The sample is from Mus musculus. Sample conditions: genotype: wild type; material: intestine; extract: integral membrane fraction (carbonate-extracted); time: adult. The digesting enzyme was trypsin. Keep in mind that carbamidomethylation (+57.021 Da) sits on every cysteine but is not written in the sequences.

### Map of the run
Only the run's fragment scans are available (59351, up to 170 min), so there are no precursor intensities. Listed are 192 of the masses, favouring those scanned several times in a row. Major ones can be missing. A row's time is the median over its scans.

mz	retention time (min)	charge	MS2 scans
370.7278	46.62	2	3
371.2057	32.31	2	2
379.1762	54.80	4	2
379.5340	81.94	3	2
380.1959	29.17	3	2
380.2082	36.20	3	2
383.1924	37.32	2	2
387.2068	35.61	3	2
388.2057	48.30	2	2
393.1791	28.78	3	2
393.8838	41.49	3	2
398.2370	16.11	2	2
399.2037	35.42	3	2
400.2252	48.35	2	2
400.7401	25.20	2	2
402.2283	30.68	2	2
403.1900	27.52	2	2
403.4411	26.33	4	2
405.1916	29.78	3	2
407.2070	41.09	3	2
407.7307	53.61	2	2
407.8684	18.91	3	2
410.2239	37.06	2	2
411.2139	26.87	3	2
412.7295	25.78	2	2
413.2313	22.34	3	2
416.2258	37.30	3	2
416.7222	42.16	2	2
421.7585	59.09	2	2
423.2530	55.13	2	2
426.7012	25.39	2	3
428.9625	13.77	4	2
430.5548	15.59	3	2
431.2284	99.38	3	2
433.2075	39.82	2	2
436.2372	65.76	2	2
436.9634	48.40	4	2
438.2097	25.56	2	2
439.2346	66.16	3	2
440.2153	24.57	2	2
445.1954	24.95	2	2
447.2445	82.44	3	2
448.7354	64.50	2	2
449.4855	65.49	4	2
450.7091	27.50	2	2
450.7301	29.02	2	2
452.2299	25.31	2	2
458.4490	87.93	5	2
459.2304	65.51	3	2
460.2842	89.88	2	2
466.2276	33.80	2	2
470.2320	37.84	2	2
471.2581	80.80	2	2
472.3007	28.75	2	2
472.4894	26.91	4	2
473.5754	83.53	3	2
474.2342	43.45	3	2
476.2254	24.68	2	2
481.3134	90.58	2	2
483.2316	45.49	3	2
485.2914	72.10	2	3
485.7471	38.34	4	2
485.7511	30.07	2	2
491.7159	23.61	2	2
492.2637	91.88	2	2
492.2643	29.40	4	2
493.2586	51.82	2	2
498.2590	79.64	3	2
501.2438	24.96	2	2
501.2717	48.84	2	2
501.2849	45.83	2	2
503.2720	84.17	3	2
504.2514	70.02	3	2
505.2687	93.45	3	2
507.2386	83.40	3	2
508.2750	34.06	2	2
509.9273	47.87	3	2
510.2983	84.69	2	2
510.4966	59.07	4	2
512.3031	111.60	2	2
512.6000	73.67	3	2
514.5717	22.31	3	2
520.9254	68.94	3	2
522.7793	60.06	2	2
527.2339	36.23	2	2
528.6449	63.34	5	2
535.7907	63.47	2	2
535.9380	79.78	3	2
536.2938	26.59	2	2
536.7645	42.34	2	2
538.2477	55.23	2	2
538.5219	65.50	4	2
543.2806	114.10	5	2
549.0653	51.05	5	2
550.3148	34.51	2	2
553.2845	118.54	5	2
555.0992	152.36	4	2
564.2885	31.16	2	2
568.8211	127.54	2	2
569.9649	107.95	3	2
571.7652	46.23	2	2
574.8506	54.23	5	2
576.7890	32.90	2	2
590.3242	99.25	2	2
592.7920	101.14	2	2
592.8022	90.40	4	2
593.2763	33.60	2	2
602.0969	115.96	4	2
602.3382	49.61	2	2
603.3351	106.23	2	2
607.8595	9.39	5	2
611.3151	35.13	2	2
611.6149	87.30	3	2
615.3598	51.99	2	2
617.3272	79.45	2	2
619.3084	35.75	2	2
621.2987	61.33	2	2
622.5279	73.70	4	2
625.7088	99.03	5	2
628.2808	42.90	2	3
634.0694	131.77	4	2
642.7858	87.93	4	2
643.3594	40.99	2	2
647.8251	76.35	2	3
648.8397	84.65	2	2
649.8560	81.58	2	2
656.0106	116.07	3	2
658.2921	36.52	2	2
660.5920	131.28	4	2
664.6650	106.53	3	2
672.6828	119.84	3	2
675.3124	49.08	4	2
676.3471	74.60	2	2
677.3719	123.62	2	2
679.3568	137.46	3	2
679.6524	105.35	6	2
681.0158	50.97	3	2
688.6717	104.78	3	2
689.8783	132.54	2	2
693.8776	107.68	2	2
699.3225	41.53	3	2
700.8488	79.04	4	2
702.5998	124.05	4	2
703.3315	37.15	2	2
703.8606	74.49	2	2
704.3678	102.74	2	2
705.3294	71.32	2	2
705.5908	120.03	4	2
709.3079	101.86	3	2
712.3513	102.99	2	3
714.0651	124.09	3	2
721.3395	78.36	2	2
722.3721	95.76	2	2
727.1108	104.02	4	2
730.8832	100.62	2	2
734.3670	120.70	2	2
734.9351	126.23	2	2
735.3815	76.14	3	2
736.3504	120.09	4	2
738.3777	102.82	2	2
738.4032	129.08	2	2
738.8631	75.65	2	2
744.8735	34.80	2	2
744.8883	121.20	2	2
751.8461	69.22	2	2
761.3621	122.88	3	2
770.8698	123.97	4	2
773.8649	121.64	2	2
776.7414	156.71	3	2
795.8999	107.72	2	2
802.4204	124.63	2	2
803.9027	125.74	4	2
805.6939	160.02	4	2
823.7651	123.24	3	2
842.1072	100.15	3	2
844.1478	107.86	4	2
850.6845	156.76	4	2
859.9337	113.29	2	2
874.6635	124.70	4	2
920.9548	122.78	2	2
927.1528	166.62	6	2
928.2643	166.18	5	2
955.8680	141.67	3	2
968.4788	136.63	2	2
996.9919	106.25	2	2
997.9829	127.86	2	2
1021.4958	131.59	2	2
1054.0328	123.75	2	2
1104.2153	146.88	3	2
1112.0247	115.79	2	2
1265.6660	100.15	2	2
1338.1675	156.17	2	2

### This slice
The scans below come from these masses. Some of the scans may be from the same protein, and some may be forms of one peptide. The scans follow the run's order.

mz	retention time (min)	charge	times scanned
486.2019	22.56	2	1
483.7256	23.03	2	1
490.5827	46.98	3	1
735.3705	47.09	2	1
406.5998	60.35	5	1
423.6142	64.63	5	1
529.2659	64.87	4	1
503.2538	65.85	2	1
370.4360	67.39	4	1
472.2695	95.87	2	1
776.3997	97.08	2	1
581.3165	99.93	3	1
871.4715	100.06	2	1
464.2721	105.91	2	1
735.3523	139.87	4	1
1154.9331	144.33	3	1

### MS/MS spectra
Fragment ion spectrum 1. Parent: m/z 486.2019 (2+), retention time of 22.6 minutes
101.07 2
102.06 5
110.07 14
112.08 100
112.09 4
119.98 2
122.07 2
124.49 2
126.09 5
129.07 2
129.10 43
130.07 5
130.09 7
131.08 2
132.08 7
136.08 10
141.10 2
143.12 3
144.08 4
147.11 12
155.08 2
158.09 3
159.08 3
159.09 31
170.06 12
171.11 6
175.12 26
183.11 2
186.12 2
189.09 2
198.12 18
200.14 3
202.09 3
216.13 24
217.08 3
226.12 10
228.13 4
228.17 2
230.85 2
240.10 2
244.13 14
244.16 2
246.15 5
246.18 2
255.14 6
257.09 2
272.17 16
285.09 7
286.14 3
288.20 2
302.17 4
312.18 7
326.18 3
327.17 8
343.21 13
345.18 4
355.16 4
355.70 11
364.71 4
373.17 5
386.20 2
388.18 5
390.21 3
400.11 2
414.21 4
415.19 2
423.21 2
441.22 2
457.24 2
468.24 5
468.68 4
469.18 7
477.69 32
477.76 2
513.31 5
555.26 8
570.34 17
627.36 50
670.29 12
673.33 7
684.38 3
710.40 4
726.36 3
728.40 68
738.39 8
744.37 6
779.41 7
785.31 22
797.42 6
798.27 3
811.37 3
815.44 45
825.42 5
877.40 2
Candidate: WDDNEHR (confidence 0.99)
Peak identities: imm. E at 102.06, imm. H at 110.07, imm. R-NH3 at 112.09, y1-NH3 at 158.09, imm. W at 159.09, y1 at 175.12, y2 at 312.18, y3-H2O at 423.21, y3 at 441.22, parent-NH3++ at 477.69, y4 at 555.26, y5 at 670.29, y6 at 785.31

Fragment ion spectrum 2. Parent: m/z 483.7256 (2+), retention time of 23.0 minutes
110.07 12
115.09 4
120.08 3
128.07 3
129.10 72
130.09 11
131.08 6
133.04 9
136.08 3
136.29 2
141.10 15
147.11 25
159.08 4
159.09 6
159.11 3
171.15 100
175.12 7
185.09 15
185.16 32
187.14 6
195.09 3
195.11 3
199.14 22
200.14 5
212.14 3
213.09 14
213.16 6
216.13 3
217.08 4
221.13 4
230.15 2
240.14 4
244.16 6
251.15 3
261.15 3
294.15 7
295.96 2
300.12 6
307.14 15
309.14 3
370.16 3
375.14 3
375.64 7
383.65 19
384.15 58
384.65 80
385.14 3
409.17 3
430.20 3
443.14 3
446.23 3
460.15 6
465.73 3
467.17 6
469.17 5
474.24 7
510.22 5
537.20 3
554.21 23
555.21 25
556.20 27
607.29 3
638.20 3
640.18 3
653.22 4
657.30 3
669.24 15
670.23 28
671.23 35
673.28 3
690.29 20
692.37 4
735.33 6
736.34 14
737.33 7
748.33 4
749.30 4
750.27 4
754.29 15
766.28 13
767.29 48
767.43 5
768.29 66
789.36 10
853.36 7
Candidate: IVDETDM(ox)K (confidence 0.90)
Peak identities: y1-H2O at 129.10, y1-NH3 at 130.09, y1 at 147.11, a2 at 185.16, b2 at 213.16, y2-CH4SO at 230.15, y2 at 294.15, y3 at 409.17, y4 at 510.22, y6-CH4SO at 690.29, y6 at 754.29, y7-CH4SO at 789.36, y7 at 853.36

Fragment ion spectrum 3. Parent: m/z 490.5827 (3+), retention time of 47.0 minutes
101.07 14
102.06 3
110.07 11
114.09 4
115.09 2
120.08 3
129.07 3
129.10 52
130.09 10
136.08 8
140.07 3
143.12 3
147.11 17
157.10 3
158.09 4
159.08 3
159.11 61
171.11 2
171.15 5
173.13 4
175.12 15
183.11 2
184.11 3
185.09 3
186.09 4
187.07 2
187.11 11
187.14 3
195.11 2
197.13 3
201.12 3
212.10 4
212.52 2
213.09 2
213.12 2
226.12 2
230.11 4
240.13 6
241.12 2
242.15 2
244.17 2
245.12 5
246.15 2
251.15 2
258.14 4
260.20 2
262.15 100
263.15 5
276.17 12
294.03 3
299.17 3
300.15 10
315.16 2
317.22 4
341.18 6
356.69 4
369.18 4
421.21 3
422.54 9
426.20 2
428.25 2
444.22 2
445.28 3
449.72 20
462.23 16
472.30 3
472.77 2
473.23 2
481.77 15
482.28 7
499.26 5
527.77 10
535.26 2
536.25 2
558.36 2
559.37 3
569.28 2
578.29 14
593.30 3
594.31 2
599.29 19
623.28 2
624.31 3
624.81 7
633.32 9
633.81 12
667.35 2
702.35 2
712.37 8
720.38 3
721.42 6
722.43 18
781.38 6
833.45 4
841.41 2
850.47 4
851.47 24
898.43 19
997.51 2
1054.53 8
Candidate: SVQTGVGELHGETR (confidence 0.99)
Peak identities: imm. Q at 101.07, imm. E at 102.06, imm. H at 110.07, y1-NH3 at 158.09, a2 at 159.11, y1 at 175.12, b2 at 187.11, y2 at 276.17, y5++ at 300.15, b3 at 315.16, y6++ at 356.69, y7++ at 421.21, y4-H2O at 444.22, y8++ at 449.72, y4 at 462.23, b5 at 473.23, y9++ at 499.26, y10++ at 527.77, y11-H2O++ at 569.28, y11++ at 578.29, y5 at 599.29, y12-H2O++ at 633.32, y12-NH3++ at 633.81, y6 at 712.37, y7 at 841.41, y8 at 898.43, y9 at 997.51, y10 at 1054.53
Probably mixed in: KEYIQGLK (2+, m/z 489.78): y1 at 147.11, b2 at 258.14, y2 at 260.20, y3 at 317.22, y4 at 445.28, y5 at 558.36, y6 at 721.42, y7 at 850.47

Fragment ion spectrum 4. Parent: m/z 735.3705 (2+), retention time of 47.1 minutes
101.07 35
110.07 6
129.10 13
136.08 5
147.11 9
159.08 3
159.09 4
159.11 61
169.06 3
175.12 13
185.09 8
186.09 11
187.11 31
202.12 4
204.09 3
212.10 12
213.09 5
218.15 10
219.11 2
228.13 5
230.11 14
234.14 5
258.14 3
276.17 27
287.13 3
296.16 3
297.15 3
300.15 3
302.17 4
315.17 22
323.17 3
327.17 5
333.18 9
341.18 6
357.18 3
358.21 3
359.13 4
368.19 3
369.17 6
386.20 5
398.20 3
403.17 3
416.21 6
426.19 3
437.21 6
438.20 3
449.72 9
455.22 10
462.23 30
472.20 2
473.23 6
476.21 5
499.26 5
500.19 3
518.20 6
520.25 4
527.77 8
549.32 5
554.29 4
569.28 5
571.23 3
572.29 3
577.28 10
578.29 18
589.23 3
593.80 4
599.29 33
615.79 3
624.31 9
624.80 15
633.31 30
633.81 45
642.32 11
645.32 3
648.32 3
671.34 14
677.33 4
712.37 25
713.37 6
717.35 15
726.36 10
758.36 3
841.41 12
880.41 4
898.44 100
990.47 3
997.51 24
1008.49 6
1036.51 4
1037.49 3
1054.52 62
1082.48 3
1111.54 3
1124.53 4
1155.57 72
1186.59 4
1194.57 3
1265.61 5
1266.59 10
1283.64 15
Same neutral mass as scan 3, in a different charge state and at about the same time. Shared peaks include that scan's y7, y8, y8++, y9, y9++, y10, y10++ and y11++.
Candidate: SVQTGVGELHGETR (confidence 0.99)
Peak identities: imm. Q at 101.07, imm. H at 110.07, internal TG at 159.08, a2 at 159.11, y1 at 175.12, b2 at 187.11, internal QT-CO at 202.12, internal QT-H2O at 212.10, internal VQ at 228.13, internal QT at 230.11, internal TGV at 258.14, y2 at 276.17, internal QTG at 287.13, b3-H2O at 297.15, b3 at 315.17, internal VQTG at 386.20, b4-H2O at 398.20, b4 at 416.21, internal GELH at 437.21, y8++ at 449.72, b5-H2O at 455.22, y4 at 462.23, b5 at 473.23, y9++ at 499.26, y10++ at 527.77, b6-H2O at 554.29, y11-H2O++ at 569.28, y11++ at 578.29, y5 at 599.29, y12-H2O++ at 633.31, y12-NH3++ at 633.81, y12++ at 642.32, b13++ at 648.32, y6 at 712.37, parent-H2O++ at 726.36, b8 at 758.36, y7 at 841.41, y8 at 898.44, y9 at 997.51, y10-H2O at 1036.51, y10-NH3 at 1037.49, y10 at 1054.52, y11 at 1155.57, b12 at 1194.57, y12-NH3 at 1266.59, y12 at 1283.64

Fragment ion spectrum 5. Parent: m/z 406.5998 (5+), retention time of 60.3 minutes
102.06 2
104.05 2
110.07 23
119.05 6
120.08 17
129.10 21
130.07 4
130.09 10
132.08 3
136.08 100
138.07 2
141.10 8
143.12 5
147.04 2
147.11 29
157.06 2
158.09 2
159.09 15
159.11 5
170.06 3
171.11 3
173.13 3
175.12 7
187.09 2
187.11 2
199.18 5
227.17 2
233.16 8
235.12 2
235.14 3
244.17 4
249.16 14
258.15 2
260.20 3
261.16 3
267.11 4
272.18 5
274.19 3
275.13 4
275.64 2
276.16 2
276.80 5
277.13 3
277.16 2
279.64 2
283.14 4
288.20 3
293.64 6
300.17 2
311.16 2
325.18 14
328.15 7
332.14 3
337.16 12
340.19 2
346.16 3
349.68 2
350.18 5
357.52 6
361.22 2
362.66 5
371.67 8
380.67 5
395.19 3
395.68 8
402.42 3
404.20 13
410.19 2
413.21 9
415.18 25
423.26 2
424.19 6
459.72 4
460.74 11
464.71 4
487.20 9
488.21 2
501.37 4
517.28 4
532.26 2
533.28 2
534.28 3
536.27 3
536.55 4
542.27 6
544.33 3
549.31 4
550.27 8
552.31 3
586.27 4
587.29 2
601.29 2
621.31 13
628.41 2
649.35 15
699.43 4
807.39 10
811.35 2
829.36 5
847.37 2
Candidate: HPDHVSSSVYLWAHHEK (confidence 0.99)
Peak identities: imm. E at 102.06, imm. H at 110.07, y1-H2O at 129.10, y1-NH3 at 130.09, imm. Y at 136.08, y1 at 147.11, imm. W at 159.09, internal VS-CO at 159.11, internal VS at 187.11, b2 at 235.12, internal YL-CO at 249.16, y2-H2O at 258.15, internal HE at 267.11, internal LW-CO at 272.18, internal HH at 275.13, y4++ at 275.64, y2 at 276.16, internal YL at 277.16, b5++ at 293.64, internal LW at 300.17, y5++ at 311.16, b6-H2O++ at 328.15, b3-H2O at 332.14, b6++ at 337.16, internal AHH at 346.16, b7-H2O++ at 371.67, b7++ at 380.67, y6-H2O++ at 395.19, y6-NH3++ at 395.68, y6++ at 404.20, y3 at 413.21, b8-H2O++ at 415.18, b8++ at 424.19, y7++ at 460.74, b9-H2O++ at 464.71, b4 at 487.20, y4-H2O at 532.26, y8++ at 542.27, y4 at 550.27, b5 at 586.27, y5 at 621.31, y6 at 807.39, b8-H2O at 829.36, b8 at 847.37

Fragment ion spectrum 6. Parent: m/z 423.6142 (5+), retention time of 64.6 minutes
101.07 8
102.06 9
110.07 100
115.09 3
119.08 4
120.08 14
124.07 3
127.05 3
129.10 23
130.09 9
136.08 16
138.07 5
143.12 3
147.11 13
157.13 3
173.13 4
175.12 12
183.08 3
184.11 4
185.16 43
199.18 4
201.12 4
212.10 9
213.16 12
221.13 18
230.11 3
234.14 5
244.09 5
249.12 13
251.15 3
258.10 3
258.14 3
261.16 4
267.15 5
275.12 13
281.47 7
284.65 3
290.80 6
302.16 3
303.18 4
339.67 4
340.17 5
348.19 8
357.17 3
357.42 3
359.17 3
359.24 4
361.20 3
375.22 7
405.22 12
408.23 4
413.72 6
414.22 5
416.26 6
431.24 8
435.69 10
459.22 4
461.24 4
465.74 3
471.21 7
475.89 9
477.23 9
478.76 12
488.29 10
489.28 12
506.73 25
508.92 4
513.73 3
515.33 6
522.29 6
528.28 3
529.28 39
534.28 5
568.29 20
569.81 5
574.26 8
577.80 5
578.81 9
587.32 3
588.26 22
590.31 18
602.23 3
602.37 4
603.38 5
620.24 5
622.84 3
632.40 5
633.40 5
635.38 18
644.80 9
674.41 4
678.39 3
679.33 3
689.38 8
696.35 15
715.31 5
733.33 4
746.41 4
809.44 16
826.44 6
Candidate: HHEESIHAAYIHVIENSK (confidence 0.99)
Peak identities: imm. E at 102.06, imm. H at 110.07, y1-H2O at 129.10, y1-NH3 at 130.09, imm. Y at 136.08, b2++ at 138.07, y1 at 147.11, internal SI-CO at 173.13, internal SI at 201.12, y4-H2O++ at 230.11, y2 at 234.14, internal EN at 244.09, internal IH at 251.15, b2 at 275.12, b7+++ at 290.80, y3 at 348.19, internal IEN at 357.17, y7++ at 413.72, b7++ at 435.69, y4-H2O at 459.22, y12+++ at 461.24, b8++ at 471.21, b12+++ at 475.89, y4 at 477.23, b9++ at 506.73, b13+++ at 508.92, y10++ at 587.32, b10++ at 588.26, y5 at 590.31, b5-H2O at 602.23, b5 at 620.24, y11++ at 622.84, b11++ at 644.80, y6 at 689.38, b6-H2O at 715.31, b6 at 733.33, y7 at 826.44
Probably mixed in: LVTFLQHQQR (3+, m/z 423.91): y1 at 175.12, b2 at 213.16, y2 at 303.18, y3 at 431.24, y4 at 568.29, y5 at 696.35, y6 at 809.44

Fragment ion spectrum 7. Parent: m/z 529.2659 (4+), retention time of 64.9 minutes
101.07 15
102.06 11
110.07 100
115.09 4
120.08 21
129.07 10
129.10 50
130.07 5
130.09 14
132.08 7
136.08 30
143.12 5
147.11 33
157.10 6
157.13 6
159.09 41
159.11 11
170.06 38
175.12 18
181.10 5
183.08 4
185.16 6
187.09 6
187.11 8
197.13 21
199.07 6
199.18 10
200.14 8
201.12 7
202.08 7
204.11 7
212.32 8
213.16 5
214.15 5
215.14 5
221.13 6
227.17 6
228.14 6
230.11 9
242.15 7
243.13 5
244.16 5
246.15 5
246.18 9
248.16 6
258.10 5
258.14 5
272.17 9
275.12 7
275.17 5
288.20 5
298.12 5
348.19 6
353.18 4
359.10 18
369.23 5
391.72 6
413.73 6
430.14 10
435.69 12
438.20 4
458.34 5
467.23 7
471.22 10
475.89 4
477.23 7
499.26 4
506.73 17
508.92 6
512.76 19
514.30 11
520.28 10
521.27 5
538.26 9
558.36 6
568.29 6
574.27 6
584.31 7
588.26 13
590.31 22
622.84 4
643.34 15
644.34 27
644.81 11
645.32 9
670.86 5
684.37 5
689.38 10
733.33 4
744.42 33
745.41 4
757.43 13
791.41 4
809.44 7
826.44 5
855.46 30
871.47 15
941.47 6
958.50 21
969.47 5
The same neutral mass as scan 6, at another charge and at about the same time. The peaks in common include scan 6's y1, y3, y4, y5, y6, y7, y7++ and y11++.
Candidate: HHEESIHAAYIHVIENSK (confidence 0.99)
Peak identities: imm. E at 102.06, imm. H at 110.07, y1-H2O at 129.10, y1-NH3 at 130.09, imm. Y at 136.08, y1 at 147.11, y4-H2O++ at 230.11, b4-H2O++ at 258.10, b2 at 275.12, y3 at 348.19, y7++ at 413.73, b7++ at 435.69, internal ESIH at 467.23, b8++ at 471.22, b12+++ at 475.89, y4 at 477.23, b9++ at 506.73, b13+++ at 508.92, b10++ at 588.26, y5 at 590.31, y11++ at 622.84, b11++ at 644.81, y6 at 689.38, b6 at 733.33, y7 at 826.44

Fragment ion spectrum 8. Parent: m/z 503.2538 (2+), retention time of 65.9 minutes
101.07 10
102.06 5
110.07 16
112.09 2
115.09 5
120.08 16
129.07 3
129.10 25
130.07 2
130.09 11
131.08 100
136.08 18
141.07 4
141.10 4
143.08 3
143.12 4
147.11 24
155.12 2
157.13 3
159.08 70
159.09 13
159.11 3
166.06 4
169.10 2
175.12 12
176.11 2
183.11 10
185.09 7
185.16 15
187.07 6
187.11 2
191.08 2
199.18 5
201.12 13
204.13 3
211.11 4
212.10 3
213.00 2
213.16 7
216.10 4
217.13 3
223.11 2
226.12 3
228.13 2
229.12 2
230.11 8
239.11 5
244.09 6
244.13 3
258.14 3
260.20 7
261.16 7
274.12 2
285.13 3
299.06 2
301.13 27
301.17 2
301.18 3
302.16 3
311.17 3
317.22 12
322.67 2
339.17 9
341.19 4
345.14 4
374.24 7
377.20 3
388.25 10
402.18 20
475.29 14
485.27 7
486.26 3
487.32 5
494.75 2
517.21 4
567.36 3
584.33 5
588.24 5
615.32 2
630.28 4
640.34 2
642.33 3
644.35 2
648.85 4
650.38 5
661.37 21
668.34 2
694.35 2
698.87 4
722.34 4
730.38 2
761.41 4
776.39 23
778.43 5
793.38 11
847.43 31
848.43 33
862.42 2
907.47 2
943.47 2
Candidate: SAADWSAGIK (confidence 0.99)
Peak identities: internal AG-CO at 101.07, internal AA-CO at 115.09, internal AG at 129.07, y1-H2O at 129.10, y1-NH3 at 130.09, a2 at 131.08, b2-H2O at 141.07, internal AA at 143.08, y1 at 147.11, b2 at 159.08, imm. W at 159.09, internal AD at 187.07, b3-H2O at 212.10, internal SAG at 216.10, b3 at 230.11, y2 at 260.20, internal WS at 274.12, y3 at 317.22, y6-NH3++ at 322.67, b4 at 345.14, y4 at 388.25, internal WSAG at 402.18, y5 at 475.29, parent-NH3++ at 494.75, y6-NH3 at 644.35, y6 at 661.37, y7 at 776.39, y8 at 847.43, y8 isotope at 848.43

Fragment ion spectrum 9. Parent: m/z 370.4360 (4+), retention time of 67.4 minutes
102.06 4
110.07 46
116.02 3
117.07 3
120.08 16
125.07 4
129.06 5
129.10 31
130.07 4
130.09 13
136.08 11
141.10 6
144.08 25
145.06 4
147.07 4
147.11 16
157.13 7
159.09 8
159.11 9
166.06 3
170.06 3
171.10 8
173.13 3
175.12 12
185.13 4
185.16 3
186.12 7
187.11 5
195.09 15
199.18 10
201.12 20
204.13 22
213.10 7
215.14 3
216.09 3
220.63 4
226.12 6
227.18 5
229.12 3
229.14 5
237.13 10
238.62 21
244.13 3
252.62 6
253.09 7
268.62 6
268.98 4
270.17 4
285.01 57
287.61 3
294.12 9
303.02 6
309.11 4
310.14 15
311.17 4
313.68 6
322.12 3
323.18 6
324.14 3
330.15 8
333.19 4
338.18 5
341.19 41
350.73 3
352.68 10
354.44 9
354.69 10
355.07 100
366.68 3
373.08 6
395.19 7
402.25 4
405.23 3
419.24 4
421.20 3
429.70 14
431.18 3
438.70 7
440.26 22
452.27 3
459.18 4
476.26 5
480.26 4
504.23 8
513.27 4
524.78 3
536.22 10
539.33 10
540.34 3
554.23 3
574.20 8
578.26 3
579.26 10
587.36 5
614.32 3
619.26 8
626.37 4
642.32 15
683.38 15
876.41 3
Candidate: M(ox)PWHDIGSVVHGK (confidence 0.99)
Peak identities: imm. H at 110.07, y1-H2O at 129.10, y1-NH3 at 130.09, y1 at 147.11, imm. W at 159.09, y3++ at 171.10, y2-H2O at 186.12, y2-NH3 at 187.11, y2 at 204.13, y4++ at 220.63, internal GSV-H2O at 226.12, internal GSV at 244.13, y5++ at 270.17, y6++ at 313.68, y3-H2O at 323.18, y7-H2O++ at 333.19, y3 at 341.19, parent-CH4SO++++ at 354.44, parent-CH4SO++++ isotope at 354.69, internal PWH at 421.20, y4 at 440.26, b4-CH4SO at 504.23, y10++ at 524.78, internal PWHD at 536.22, y5 at 539.33, b5-CH4SO at 619.26, y6 at 626.37, y7 at 683.38

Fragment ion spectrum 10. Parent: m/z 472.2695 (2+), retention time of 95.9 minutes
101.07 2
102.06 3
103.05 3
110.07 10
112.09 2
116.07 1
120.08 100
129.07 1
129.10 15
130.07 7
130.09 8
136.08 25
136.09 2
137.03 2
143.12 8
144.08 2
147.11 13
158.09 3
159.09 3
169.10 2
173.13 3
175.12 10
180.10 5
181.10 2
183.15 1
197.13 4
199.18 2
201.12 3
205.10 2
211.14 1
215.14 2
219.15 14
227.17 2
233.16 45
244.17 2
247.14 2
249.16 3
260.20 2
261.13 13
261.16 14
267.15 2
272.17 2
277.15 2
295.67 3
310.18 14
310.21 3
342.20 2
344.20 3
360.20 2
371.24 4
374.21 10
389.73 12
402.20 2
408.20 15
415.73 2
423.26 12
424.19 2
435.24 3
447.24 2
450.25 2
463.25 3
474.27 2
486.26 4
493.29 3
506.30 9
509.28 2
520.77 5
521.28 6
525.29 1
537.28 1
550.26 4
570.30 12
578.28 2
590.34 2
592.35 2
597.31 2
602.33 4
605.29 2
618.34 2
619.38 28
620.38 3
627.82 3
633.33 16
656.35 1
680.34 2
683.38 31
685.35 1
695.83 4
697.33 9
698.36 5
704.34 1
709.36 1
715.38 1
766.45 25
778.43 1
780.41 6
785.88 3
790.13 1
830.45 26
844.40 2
Candidate: IFIM(ox)LYK (confidence 0.99)
Peak identities: imm. F at 120.08, y1-H2O at 129.10, y1-NH3 at 130.09, imm. Y at 136.08, y1 at 147.11, a2 at 233.16, internal LY-CO at 249.16, internal IM(ox) at 261.13, b2 at 261.16, internal LY at 277.15, y2 at 310.18, y5++ at 342.20, internal IM(ox)L at 374.21, internal FIM(ox) at 408.20, y6++ at 415.73, y3 at 423.26, internal M(ox)LY at 424.19, a4 at 493.29, y4-CH4SO at 506.30, b4 at 521.28, y4 at 570.30, y5-CH4SO at 619.38, y5 at 683.38, y6-CH4SO at 766.45, y6 at 830.45

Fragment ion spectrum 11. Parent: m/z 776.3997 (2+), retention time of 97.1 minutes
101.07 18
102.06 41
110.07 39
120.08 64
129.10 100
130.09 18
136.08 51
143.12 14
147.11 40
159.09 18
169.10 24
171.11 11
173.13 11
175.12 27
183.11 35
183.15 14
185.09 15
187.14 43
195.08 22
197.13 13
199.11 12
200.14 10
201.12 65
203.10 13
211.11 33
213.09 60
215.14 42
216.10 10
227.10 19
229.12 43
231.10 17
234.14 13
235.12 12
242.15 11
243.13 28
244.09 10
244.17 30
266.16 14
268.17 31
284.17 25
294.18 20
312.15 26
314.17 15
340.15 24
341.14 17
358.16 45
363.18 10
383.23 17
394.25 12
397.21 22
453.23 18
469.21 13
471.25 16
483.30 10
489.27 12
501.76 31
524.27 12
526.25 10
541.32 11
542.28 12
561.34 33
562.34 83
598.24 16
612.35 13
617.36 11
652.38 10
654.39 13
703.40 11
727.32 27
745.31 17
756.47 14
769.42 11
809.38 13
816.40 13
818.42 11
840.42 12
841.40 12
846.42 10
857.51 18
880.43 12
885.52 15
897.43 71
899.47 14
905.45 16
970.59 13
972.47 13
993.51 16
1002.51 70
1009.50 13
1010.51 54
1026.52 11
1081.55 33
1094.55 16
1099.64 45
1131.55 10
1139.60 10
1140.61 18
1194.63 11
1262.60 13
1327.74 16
Candidate: EVELALGINSEYSK (confidence 0.99)
Peak identities: a1 at 102.06, y1-H2O at 129.10, y1-NH3 at 130.09, imm. Y at 136.08, y1 at 147.11, a2 at 201.12, b2-H2O at 211.11, b2 at 229.12, y2 at 234.14, internal ALG at 242.15, internal ELA at 314.17, b3-H2O at 340.15, b3 at 358.16, y3 at 397.21, b4-H2O at 453.23, b4 at 471.25, b5-H2O at 524.27, y4 at 526.25, b5 at 542.28, y6 at 727.32, y7 at 840.42, y8 at 897.43, y9-NH3 at 993.51, b10-NH3 at 1009.50, y9 at 1010.51, y10 at 1081.55, y11 at 1194.63
Probably mixed in: ETVPENQEFILQEDGTLVHK (3+, m/z 776.06): b2 at 231.10, y2 at 284.17, y6 at 654.39, y7 at 769.42, y9 at 1026.52, y10 at 1139.60

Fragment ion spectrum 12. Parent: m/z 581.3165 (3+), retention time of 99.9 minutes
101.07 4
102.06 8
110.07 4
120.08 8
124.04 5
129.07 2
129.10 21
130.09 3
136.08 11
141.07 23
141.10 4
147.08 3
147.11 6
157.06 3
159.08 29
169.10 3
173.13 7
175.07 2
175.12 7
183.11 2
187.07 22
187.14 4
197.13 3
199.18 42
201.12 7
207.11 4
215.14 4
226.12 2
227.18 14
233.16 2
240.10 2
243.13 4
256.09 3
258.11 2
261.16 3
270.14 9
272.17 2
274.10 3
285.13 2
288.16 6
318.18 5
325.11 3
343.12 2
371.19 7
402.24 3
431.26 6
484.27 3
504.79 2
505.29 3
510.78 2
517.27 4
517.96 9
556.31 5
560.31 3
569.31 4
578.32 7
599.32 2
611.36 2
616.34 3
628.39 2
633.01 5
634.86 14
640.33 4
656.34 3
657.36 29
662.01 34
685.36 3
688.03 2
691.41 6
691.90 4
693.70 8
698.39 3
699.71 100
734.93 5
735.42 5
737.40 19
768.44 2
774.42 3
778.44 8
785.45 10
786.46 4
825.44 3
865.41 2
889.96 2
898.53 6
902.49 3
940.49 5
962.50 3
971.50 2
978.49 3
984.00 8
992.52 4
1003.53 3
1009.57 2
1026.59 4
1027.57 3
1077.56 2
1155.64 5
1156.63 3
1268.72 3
Candidate: GESSILEQLKPELGNK (confidence 0.99)
Peak identities: imm. Q at 101.07, imm. E at 102.06, y1-H2O at 129.10, y1-NH3 at 130.09, y1 at 147.11, a2 at 159.08, b2 at 187.07, b3-H2O at 256.09, y2 at 261.16, internal SSI-H2O at 270.14, b3 at 274.10, internal SSI at 288.16, y3 at 318.18, b4-H2O at 343.12, internal LEQ at 371.19, y4 at 431.26, y9-H2O++ at 504.79, y9-NH3++ at 505.29, y5 at 560.31, y10-H2O++ at 569.31, y10++ at 578.32, y11++ at 634.86, y6-NH3 at 640.33, b12++ at 656.34, y6 at 657.36, y12++ at 691.41, y13++ at 734.93, y14++ at 778.44, y7 at 785.45, y8 at 898.53, y9-NH3 at 1009.57, y9 at 1026.59, y10 at 1155.64, y11 at 1268.72

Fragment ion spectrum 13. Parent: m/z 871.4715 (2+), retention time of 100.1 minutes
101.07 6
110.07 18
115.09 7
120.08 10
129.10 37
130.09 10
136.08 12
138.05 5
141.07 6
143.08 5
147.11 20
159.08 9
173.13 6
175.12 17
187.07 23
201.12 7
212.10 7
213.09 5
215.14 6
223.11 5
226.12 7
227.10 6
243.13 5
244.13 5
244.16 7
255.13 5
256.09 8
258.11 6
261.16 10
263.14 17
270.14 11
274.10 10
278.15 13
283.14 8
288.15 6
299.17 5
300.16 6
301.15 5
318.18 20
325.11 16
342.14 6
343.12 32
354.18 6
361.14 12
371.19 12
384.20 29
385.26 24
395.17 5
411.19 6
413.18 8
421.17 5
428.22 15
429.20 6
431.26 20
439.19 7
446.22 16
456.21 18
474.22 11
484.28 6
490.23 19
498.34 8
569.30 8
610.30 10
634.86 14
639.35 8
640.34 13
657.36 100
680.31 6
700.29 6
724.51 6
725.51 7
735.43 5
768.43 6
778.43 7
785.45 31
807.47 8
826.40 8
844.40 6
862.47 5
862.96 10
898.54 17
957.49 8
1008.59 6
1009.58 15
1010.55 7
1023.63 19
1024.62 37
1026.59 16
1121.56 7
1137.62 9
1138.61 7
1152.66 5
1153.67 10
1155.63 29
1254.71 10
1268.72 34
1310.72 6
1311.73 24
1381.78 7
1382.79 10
Same neutral mass as scan 12, at another charge and at about the same time. Recurring here: scan 12's y6, y7, y8, y9, y10, y11, y11++ and y14++.
Candidate: GESSILEQLKPELGNK (confidence 0.99)
Peak identities: imm. Q at 101.07, y1-H2O at 129.10, y1-NH3 at 130.09, y1 at 147.11, a2 at 159.08, internal SI-CO at 173.13, b2 at 187.07, internal SI at 201.12, internal LE-CO at 215.14, internal PE at 227.10, internal LE at 243.13, y2-NH3 at 244.13, b3-H2O at 256.09, internal EQ at 258.11, y2 at 261.16, internal SSI-H2O at 270.14, b3 at 274.10, internal SSI at 288.15, internal ELG at 300.16, y3-NH3 at 301.15, y3 at 318.18, b4-H2O at 343.12, b4 at 361.14, internal LEQ at 371.19, y4 at 431.26, a5 at 446.22, b5-H2O at 456.21, b5 at 474.22, internal ILEQ at 484.28, b6-H2O at 569.30, y11++ at 634.86, y6-H2O at 639.35, y6-NH3 at 640.34, y6 at 657.36, y7-NH3 at 768.43, y14++ at 778.43, y7 at 785.45, b8-H2O at 826.40, b8 at 844.40, parent-H2O++ at 862.47, parent-NH3++ at 862.96, y8 at 898.54, b9 at 957.49, y9-H2O at 1008.59, y9-NH3 at 1009.58, y9 at 1026.59, y10-H2O at 1137.62, y10-NH3 at 1138.61, y10 at 1155.63, y11 at 1268.72

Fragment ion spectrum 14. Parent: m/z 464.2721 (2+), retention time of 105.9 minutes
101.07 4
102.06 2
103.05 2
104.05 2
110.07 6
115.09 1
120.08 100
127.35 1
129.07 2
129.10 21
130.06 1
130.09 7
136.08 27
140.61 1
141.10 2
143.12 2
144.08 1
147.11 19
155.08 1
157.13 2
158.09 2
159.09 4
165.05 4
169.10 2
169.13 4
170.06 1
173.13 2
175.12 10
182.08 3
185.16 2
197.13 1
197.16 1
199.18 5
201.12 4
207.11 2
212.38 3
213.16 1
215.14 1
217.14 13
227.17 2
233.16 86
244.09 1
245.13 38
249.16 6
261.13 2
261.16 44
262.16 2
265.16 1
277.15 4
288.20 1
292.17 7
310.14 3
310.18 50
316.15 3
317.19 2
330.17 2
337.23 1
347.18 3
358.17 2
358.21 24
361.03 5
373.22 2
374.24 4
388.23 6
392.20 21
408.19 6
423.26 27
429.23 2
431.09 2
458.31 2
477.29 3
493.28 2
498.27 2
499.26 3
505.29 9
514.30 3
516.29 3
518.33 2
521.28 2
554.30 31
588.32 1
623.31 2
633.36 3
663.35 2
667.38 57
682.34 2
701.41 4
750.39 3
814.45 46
Compared with scan 10, this peptide measures about 15.99 Da lighter. Recurring here: that scan's b2, y1, y2 and y3. Moved by the same mass: scan 10's b4 to 505.29, y4 to 554.30, y5 to 667.38, y6 to 814.45.
Candidate: IFIMLYK (confidence 0.99)
Peak identities: imm. M at 104.05, imm. F at 120.08, y1-H2O at 129.10, y1-NH3 at 130.09, imm. Y at 136.08, y1 at 147.11, internal IM-CO at 217.14, a2 at 233.16, internal IM at 245.13, internal LY-CO at 249.16, b2 at 261.16, internal LY at 277.15, y2-H2O at 292.17, y2 at 310.18, internal IML at 358.21, b3 at 374.24, internal FIM at 392.20, y3 at 423.26, a4 at 477.29, b4 at 505.29, internal IMLY at 521.28, y4 at 554.30, y5 at 667.38, y6 at 814.45

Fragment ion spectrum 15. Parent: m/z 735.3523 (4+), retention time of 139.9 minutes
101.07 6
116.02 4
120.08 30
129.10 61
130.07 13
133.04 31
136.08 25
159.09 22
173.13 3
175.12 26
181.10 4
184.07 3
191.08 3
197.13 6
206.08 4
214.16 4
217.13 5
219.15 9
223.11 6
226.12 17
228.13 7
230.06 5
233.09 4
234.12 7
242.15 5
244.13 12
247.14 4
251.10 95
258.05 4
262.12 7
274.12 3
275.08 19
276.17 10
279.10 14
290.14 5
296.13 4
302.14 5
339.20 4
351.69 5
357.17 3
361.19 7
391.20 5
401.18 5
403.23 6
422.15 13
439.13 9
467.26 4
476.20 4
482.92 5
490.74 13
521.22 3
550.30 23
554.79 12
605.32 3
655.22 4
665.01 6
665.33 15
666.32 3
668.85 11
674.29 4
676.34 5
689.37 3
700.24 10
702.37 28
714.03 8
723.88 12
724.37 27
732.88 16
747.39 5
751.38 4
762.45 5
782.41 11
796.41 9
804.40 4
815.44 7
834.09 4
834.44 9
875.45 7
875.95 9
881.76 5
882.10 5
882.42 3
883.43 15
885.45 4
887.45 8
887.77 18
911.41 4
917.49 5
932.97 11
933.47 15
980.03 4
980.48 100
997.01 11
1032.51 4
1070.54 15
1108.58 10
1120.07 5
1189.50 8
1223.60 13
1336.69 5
Candidate: DYCNFVFKDWVQLDKPFADFIDR (confidence 0.99)
Peak identities: imm. Q at 101.07, imm. F at 120.08, imm. C(cam) at 133.04, imm. Y at 136.08, imm. W at 159.09, y1 at 175.12, internal QL-CO at 214.16, internal FV-CO at 219.15, internal VQ at 228.13, internal NF-CO at 234.12, internal QL at 242.15, internal KD at 244.13, internal FV at 247.14, a2 at 251.10, internal NF at 262.12, internal CN at 275.08, internal FK at 276.17, b2 at 279.10, y2 at 290.14, internal QLD at 357.17, internal NFV at 361.19, internal FKD at 391.20, internal DWV at 401.18, y3 at 403.23, internal CNF at 422.15, b3 at 439.13, y8++ at 490.74, internal CNFV at 521.22, y4 at 550.30, y9++ at 554.79, y16+++ at 665.01, y5 at 665.33, y11++ at 668.85, b5 at 700.24, y17+++ at 714.03, y12-H2O++ at 723.88, y12-NH3++ at 724.37, y12++ at 732.88, y13++ at 782.41, y20+++ at 834.09, y14++ at 875.45, y14++ isotope at 875.95, y7 at 883.43, y21+++ at 887.45, y21+++ isotope at 887.77, y15++ at 932.97, y15++ isotope at 933.47, y8 at 980.48, y16++ at 997.01, y17++ at 1070.54, y9 at 1108.58, y18++ at 1120.07, b9 at 1189.50, y10 at 1223.60, y11 at 1336.69

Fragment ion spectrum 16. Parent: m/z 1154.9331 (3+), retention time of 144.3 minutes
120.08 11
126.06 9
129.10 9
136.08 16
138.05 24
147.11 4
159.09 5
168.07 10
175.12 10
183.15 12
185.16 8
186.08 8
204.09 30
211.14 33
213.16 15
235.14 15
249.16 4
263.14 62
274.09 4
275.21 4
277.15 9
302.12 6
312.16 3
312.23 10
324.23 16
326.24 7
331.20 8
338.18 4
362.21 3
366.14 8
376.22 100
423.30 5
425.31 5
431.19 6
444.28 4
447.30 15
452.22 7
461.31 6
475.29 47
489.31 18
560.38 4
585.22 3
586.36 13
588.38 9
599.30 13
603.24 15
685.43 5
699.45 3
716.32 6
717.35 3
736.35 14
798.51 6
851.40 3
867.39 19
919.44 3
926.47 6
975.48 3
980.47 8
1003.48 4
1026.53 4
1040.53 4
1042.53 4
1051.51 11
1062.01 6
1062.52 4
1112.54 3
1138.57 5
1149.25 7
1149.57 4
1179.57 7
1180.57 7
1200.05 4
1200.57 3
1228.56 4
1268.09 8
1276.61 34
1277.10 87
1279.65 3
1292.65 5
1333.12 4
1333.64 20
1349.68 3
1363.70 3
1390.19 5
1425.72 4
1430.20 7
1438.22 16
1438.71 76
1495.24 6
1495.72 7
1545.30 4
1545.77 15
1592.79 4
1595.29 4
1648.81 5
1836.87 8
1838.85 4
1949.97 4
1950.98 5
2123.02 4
Candidate: VYIVIPLLPGFEGDISTGGGNALQAIMHFNYR (confidence 0.99)
Peak identities: imm. F at 120.08, imm. Y at 136.08, y1 at 175.12, internal IP-CO at 183.15, internal IV-CO at 185.16, internal IP at 211.14, internal IV at 213.16, a2 at 235.14, internal YI-CO at 249.16, b2 at 263.14, internal YI at 277.15, internal IPL at 324.23, internal IVI at 326.24, y2 at 338.18, b3 at 376.22, internal IVIP at 423.30, internal PGFE at 431.19, a4 at 447.30, y3 at 452.22, b4 at 475.29, internal YIVI at 489.31, a5 at 560.38, b5 at 588.38, y4 at 599.30, internal PGFEGD at 603.24, b6 at 685.43, y5 at 736.35, b7 at 798.51, y6 at 867.39, y18++ at 975.48, y7 at 980.47, y8 at 1051.51, parent-NH3+++ at 1149.25, y9 at 1179.57, y9 isotope at 1180.57, y24-NH3++ at 1268.09, y24++ at 1276.61, y24++ isotope at 1277.10, y10 at 1292.65, y25++ at 1333.12, y11 at 1363.70, y27++ at 1438.22, y15 at 1648.81, y17 at 1836.87, y18 at 1949.97, y18 isotope at 1950.98

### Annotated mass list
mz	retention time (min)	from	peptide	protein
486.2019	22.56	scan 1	WDDNEHR	Pld1
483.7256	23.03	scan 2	IVDETDM(ox)K	Pld1
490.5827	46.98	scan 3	SVQTGVGELHGETR	Pld1
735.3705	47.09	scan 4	SVQTGVGELHGETR	Pld1
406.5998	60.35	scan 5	HPDHVSSSVYLWAHHEK	Pld1
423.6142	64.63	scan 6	HHEESIHAAYIHVIENSK	Pld1
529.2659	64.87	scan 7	HHEESIHAAYIHVIENSK	Pld1
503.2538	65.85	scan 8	SAADWSAGIK	Pld1
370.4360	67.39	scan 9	M(ox)PWHDIGSVVHGK	Pld1
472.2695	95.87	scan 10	IFIM(ox)LYK	Pld1
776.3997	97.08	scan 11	EVELALGINSEYSK	Pld1
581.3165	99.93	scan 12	GESSILEQLKPELGNK	Pld1
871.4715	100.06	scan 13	GESSILEQLKPELGNK	Pld1
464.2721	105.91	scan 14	IFIMLYK	Pld1
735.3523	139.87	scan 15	DYCNFVFKDWVQLDKPFADFIDR	Pld1
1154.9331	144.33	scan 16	VYIVIPLLPGFEGDISTGGGNALQAIMHFNYR	Pld1

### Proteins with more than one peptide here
- Scans 1, 2, 3, 4, 5, 6, 7, 8, 9, 10, 11, 12, 13, 14, 15 and 16: 12 peptides of Phospholipase D1 (Pld1, Q9Z280). These scans cover residues 415-435, 450-466, 487-493, 540-547, 629-642, 648-670, 676-688, 747-774, 817-848 and 853-868 of its 1074 residues.